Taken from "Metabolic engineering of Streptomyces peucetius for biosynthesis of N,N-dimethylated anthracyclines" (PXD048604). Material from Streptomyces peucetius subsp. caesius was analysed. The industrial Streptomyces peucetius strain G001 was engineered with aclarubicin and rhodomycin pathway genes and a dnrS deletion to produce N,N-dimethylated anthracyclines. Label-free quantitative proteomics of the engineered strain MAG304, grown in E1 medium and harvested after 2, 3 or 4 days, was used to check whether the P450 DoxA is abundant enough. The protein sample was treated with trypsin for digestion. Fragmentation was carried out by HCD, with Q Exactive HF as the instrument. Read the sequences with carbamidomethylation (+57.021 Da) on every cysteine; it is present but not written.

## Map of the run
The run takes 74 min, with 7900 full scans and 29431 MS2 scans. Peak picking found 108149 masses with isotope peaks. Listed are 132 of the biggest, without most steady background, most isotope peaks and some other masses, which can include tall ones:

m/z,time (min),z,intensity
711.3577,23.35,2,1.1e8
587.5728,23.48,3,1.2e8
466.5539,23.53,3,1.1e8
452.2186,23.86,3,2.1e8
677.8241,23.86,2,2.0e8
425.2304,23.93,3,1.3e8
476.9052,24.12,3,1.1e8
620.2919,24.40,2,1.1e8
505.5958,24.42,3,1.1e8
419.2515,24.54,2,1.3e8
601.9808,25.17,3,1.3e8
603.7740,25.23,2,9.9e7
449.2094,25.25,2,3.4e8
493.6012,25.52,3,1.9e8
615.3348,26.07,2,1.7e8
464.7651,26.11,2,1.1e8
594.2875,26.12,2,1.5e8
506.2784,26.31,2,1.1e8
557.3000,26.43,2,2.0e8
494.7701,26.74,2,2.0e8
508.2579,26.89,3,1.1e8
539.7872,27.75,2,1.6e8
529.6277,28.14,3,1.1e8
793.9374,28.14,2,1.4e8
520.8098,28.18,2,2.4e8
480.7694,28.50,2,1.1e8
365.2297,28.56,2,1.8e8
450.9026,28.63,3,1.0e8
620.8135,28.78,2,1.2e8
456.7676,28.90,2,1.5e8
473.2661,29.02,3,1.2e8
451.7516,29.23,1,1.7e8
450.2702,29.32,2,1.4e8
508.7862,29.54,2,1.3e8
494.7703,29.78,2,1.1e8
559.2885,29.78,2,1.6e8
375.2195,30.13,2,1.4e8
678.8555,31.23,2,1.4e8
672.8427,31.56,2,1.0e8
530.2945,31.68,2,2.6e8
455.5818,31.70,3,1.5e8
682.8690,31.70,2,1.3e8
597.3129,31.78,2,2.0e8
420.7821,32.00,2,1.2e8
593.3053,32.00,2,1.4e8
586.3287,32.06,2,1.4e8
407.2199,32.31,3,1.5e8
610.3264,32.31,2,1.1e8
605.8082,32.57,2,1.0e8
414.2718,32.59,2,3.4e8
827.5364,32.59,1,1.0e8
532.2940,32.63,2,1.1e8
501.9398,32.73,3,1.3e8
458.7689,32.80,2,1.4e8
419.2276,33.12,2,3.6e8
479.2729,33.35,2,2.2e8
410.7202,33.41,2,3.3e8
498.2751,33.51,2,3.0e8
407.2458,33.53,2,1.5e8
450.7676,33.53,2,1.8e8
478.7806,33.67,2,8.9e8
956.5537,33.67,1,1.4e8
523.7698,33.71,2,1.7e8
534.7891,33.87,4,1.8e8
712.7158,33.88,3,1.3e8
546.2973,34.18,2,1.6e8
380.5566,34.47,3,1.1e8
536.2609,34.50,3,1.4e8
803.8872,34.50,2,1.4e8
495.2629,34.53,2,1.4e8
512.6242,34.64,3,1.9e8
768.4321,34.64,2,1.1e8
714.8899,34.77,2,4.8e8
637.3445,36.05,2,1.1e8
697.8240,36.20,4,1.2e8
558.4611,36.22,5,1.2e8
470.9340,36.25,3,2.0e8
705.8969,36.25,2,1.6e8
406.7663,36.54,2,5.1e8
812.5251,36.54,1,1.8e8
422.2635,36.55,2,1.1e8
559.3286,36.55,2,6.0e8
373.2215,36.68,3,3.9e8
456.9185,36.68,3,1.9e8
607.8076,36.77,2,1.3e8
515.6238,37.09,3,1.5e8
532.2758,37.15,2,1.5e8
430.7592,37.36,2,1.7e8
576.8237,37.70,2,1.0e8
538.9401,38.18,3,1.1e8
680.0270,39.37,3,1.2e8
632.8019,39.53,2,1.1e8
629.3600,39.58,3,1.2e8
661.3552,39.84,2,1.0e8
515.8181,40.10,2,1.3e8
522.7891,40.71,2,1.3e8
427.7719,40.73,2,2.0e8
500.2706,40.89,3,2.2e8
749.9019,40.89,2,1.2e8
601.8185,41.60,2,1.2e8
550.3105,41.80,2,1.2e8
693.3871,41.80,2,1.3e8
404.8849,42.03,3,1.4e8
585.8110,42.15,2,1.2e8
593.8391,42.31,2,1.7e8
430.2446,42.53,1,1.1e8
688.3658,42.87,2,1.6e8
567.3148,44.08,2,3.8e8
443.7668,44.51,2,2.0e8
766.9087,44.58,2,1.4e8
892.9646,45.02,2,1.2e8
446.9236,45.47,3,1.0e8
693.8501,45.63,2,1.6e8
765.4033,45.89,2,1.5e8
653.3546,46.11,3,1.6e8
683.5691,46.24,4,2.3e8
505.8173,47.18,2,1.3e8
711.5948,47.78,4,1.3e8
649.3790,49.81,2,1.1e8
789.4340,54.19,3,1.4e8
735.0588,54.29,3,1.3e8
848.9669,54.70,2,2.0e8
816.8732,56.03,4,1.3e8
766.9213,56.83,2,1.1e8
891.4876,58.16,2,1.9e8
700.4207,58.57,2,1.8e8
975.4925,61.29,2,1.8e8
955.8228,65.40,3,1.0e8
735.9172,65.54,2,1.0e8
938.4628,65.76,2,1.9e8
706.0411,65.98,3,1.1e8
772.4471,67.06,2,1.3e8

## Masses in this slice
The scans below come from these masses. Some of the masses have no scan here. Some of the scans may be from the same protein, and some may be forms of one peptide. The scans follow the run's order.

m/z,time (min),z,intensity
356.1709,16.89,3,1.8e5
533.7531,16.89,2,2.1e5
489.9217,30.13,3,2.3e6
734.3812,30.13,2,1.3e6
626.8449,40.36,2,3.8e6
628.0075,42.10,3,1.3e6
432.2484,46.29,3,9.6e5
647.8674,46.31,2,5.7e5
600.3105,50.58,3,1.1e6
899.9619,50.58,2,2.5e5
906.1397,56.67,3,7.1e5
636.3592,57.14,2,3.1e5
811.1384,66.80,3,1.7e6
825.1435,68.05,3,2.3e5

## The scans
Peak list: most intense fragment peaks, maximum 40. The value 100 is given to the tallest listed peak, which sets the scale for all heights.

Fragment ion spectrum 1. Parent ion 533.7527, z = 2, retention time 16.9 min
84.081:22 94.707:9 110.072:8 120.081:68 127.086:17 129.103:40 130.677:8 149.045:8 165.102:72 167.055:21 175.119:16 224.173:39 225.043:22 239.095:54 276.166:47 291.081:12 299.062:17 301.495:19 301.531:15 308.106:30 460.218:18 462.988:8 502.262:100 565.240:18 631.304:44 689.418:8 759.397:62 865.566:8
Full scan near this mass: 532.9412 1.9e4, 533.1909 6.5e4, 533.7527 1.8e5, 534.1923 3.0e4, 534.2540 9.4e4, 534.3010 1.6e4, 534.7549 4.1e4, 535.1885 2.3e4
Leading candidate: FCKEPETR
Probability: 99%
Marked peaks:
y4 502.26
imm(F) 120.08
y6 759.40
y2 276.17
y5 631.30
b2 308.11
imm(K-NH3) 84.08
y7(2+) 460.22
b4 565.24
y1 175.12

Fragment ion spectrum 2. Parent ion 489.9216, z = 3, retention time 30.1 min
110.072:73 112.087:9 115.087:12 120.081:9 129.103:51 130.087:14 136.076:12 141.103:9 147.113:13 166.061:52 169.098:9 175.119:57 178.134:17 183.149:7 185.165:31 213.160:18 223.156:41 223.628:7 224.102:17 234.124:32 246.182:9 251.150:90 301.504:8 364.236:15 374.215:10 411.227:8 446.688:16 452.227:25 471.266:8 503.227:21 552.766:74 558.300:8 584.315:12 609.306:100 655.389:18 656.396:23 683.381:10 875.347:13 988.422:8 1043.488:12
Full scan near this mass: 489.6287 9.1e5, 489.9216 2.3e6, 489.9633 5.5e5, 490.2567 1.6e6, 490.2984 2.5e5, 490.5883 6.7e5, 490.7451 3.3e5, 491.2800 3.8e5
Leading candidate: IHIVLGCGGDRDR
Probability: 85%
Close rivals: LHIVLGCGGDRDR, probability 15%
Marked peaks for the leading candidate:
y11(2+) 609.31
b2 251.15
y10(2+) 552.77
imm(H) 110.07
y1 175.12
a2 223.16
internal-IV-CO 185.17
y12(3+) 452.23
y9(2+) 503.23
internal-IV 213.16
y8(2+) 446.69
b3 364.24
y8-NH3 875.35
imm(R-NH3) 112.09
y9-NH3 988.42
y3(2+) 223.63

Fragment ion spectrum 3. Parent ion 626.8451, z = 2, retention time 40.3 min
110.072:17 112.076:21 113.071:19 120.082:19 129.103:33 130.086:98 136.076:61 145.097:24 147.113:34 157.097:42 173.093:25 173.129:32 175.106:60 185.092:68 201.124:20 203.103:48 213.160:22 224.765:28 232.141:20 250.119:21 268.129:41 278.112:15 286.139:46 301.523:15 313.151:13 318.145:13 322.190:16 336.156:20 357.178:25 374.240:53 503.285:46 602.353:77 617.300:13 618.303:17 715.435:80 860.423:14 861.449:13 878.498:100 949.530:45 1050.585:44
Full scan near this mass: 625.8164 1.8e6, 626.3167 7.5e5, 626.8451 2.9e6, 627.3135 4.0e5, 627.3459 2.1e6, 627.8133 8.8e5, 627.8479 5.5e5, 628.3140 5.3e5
Leading candidate: TTTAYLVEGGLK
Probability: 99%
Marked peaks:
y8 878.50
y1-NH3 130.09
y7 715.44
y6 602.35
b2-H2O 185.09
imm(Y) 136.08
a2 175.11
y4 374.24
b2 203.10
b3-H2O 286.14
y5 503.29
y9 949.53
y10 1050.59
y1 147.11
y1-H2O 129.10
b4-H2O 357.18
internal-TA 173.09
internal-TA-CO 145.10
internal-LV 213.16
internal-TAY 336.16
internal-TAY-H2O 318.15

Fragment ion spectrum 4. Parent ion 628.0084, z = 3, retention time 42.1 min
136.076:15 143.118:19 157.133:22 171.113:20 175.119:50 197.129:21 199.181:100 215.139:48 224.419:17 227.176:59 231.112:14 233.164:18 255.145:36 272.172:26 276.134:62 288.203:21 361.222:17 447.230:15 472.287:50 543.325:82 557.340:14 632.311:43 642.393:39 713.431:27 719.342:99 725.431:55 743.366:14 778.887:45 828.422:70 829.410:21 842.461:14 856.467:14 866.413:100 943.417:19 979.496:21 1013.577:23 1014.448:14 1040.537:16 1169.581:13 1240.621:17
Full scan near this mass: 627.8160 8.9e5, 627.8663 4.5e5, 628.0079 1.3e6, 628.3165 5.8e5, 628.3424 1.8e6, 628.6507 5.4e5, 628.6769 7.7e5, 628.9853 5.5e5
Leading candidate: LLVAGRGDEEEAVASLPR
Probability: 99%
Marked peaks:
a2 199.18
y5 543.33
y16(2+) 828.42
b2 227.18
y4 472.29
y1 175.12
y15(2+) 778.89
y6 642.39
y2-NH3 255.15
y7 713.43
y2 272.17
internal-VA 171.11
internal-VA-CO 143.12
b12 1240.62
b10 1040.54
y14(2+) 743.37
b11 1169.58

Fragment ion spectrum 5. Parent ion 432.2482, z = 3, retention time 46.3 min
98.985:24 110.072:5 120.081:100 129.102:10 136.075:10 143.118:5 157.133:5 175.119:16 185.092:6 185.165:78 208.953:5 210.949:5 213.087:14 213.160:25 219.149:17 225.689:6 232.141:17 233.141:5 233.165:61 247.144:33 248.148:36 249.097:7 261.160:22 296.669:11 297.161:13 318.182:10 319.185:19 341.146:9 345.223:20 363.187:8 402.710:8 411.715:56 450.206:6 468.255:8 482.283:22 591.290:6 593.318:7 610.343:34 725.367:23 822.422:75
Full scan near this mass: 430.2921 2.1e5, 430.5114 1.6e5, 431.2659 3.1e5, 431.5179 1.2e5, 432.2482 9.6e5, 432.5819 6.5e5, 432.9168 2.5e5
Leading candidate: VLFLPDQHLGR
Probability: 99%
Marked peaks:
imm(F) 120.08
a2 185.17
y7 822.42
internal-LF-CO 233.17
y7(2+) 411.72
y5 610.34
b2 213.16
y6 725.37
y4 482.28
internal-LF 261.16
y3 345.22
y2 232.14
y1 175.12
internal-PD 213.09
y5-NH3(2+) 297.16
internal-PDQ 341.15
y7-H2O(2+) 402.71
y6(2+) 363.19
y8(2+) 468.26
y5-NH3 593.32
internal-PD-CO 185.09
internal-PDQHL 591.29
imm(H) 110.07

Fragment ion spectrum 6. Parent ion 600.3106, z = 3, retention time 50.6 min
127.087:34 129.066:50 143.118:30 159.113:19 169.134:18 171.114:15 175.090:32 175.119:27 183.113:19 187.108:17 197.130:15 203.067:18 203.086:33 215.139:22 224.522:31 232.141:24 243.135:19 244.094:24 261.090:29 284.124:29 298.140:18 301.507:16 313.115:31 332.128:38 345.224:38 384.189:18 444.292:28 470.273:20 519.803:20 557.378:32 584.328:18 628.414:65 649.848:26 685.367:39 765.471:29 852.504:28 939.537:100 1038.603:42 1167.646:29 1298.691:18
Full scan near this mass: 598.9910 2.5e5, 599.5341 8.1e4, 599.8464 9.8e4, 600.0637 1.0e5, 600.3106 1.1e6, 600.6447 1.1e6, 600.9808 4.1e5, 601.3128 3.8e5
Leading candidate: GADSVAMEVSSHALVLGR
Probability: 99%
Marked peaks:
y9 939.54
y6 628.41
b2 129.07
y10 1038.60
y13(2+) 685.37
y3 345.22
internal-AME 332.13
internal-AM 203.09
internal-AM-CO 175.09
y5 557.38
b4-H2O 313.12
internal-VA-CO 143.12
y11 1167.65
internal-ME 261.09
y7 765.47
y4 444.29
y8 852.50
y1 175.12
y12(2+) 649.85
b3 244.09
y2 232.14
y10(2+) 519.80
y9(2+) 470.27
internal-SV-CO 159.11
y12 1298.69
y11(2+) 584.33
internal-DS 203.07
internal-SV 187.11
internal-VA 171.11

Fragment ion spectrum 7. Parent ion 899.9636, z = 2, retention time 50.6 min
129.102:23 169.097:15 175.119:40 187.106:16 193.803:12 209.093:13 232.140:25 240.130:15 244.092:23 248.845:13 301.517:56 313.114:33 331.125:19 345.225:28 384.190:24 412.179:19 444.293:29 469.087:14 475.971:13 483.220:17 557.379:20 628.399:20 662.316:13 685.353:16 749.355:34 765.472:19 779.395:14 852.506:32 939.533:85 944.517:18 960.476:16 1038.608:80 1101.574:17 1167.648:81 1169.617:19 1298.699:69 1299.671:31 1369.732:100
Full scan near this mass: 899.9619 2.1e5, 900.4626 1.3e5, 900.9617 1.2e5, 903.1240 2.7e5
Same neutral mass as scan 6, at another charge and at about the same time. Recurring here: scan 6's y4, y5, y7, y8, y9, y10, y11 and y12.
Leading candidate: GADSVAMEVSSHALVLGR
Probability: 99%
Marked peaks:
y13 1369.73
y9 939.53
y11 1167.65
y10 1038.61
y12 1298.70
y1 175.12
b4-H2O 313.11
y8 852.51
y4 444.29
y3 345.23
y2 232.14
b3 244.09
y5 557.38
y7 765.47
b5-H2O 412.18
b4 331.13
b6-H2O 483.22
internal-SV 187.11
internal-SV-H2O 169.10

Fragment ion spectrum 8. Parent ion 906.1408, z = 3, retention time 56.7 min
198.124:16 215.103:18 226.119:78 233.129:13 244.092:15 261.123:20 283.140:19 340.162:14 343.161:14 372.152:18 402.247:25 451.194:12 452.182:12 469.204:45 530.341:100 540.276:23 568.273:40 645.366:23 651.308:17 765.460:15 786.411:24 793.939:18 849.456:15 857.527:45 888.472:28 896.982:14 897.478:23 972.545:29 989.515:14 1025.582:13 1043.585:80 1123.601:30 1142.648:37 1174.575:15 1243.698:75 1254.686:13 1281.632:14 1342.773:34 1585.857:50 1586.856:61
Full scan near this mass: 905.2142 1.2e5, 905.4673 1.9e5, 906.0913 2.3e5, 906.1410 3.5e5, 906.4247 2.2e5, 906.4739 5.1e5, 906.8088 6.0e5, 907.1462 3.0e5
Leading candidate: VDAGQPYLAVVDYAHKTDAVESVLR
Probability: 90%
Marked peaks:
b6 568.27
y20(2+) 1123.60
y8 888.47
a6 540.28
b2 215.10
y9 989.52
b4 343.16
y11 1254.69

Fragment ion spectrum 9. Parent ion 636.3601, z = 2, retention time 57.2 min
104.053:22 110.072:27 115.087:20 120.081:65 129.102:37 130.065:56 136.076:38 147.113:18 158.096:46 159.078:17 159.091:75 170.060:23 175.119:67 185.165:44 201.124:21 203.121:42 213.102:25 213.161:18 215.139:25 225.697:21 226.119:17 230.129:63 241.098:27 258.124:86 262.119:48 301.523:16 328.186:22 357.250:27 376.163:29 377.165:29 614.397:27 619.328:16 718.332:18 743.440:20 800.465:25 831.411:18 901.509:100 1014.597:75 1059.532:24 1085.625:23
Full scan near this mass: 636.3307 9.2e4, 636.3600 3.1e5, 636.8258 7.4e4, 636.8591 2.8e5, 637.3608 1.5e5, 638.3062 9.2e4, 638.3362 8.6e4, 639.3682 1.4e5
Leading candidate: WAIGTELNLVR
Probability: 99%
Marked peaks:
y8 901.51
b2 258.12
y9 1014.60
imm(W) 159.09
y1 175.12
a2 230.13
y5 614.40
y10 1085.63
y6 743.44

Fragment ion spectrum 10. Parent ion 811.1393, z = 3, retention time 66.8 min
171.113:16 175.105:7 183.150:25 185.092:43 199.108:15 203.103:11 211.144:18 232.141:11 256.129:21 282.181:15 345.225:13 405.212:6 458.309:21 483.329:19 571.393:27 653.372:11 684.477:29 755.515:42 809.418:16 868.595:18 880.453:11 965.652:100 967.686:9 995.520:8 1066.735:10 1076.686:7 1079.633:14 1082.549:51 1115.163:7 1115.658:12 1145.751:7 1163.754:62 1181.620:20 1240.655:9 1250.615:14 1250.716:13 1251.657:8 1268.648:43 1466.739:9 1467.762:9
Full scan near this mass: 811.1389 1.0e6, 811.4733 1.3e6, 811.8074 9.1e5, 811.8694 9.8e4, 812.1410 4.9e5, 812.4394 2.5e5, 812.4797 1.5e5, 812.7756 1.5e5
Leading candidate: TTAPTRPELDVSPTPLALLLLGR
Probability: 99%
Marked peaks:
y9 965.65
y11 1163.75
b10 1082.55
b2-H2O 185.09
b12 1268.65
y7 755.52
y6 684.48
y5 571.39
internal-PL-CO 183.15
y4 458.31
b3-H2O 256.13
b11 1181.62
y9(2+) 483.33
internal-PL 211.14
y8 868.60
internal-LG 171.11
internal-PLA 282.18
internal-PT 199.11
y20(2+) 1079.63
y3 345.23
y21(2+) M+1 1115.66
y2 232.14
b2 203.10
b14 1466.74
a12 1240.66
a2 175.11
y11-H2O 1145.75
y21(2+) 1115.16

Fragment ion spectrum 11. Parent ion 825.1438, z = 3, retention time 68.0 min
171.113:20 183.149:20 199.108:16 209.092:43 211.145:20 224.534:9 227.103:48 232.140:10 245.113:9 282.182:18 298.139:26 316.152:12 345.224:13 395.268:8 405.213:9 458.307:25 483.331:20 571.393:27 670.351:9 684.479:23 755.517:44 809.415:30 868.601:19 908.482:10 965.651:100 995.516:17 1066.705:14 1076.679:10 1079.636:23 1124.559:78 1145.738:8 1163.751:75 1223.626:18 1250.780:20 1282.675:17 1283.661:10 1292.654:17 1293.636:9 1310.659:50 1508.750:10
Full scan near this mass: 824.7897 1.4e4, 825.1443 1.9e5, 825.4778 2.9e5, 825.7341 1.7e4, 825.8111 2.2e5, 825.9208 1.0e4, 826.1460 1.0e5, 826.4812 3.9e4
Relative to scan 10, this peptide measures about 42.01 Da heavier. Shared peaks include scan 10's y5, y6, y7, y8, y9, y9(2+), y11 and y20(2+). Shifted by that mass: that scan's b2 to 245.11, b10 to 1124.56, b11 to 1223.63, b12 to 1310.66, b14 to 1508.75.
Leading candidate: [+42.0106]-TTAPTRPELDVSPTPLALLLLGR
Probability: 99%
Marked peaks:
y9 965.65
b10 1124.56
y11 1163.75
b12 1310.66
b2-H2O 227.10
y7 755.52
y5 571.39
b3-H2O 298.14
y4 458.31
y20(2+) 1079.64
y6 684.48
y12 1250.78
y9(2+) 483.33
internal-PL 211.15
internal-LG 171.11
internal-PL-CO 183.15
y8 868.60
b11 1223.63
internal-PLA 282.18
b12-H2O 1292.65
internal-PT 199.11
y10 1066.71
y3 345.22
b3 316.15
y2 232.14
b14 1508.75
b12-NH3 1293.64
b6 670.35
b2 245.11
y11-H2O 1145.74
internal-PLAL 395.27

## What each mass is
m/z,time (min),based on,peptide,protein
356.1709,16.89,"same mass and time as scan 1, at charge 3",FCKEPETR,-
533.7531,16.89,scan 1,FCKEPETR,-
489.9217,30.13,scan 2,IHIVLGCGGDRDR,murE
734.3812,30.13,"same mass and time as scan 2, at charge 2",IHIVLGCGGDRDR,murE
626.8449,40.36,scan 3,TTTAYLVEGGLK,murE
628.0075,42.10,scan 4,LLVAGRGDEEEAVASLPR,-
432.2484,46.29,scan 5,VLFLPDQHLGR,nadA
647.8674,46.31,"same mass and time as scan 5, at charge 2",VLFLPDQHLGR,nadA
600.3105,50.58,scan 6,GADSVAMEVSSHALVLGR,murE
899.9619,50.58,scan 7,GADSVAMEVSSHALVLGR,murE
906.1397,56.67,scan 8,VDAGQPYLAVVDYAHKTDAVESVLR,murE
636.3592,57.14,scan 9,WAIGTELNLVR,nadA
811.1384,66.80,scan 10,TTAPTRPELDVSPTPLALLLLGR,nadA
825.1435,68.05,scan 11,[+42.0106]-TTAPTRPELDVSPTPLALLLLGR,nadA

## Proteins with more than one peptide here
- Scans 2, 3, 6, 7 and 8: 4 peptides of UDP-N-acetylmuramoyl-L-alanyl-D-glutamate--2,6-diaminopimelate ligase (murE, A0ABY6I3T1). These scans cover residues 174-185, 229-246, 396-420 and 430-442 of its 560 residues.
- Scans 5, 9, 10 and 11: 3 peptides of Quinolinate synthase (nadA, A0ABY6I776). These scans cover residues 5-27, 205-215 and 317-327 of its 398 residues.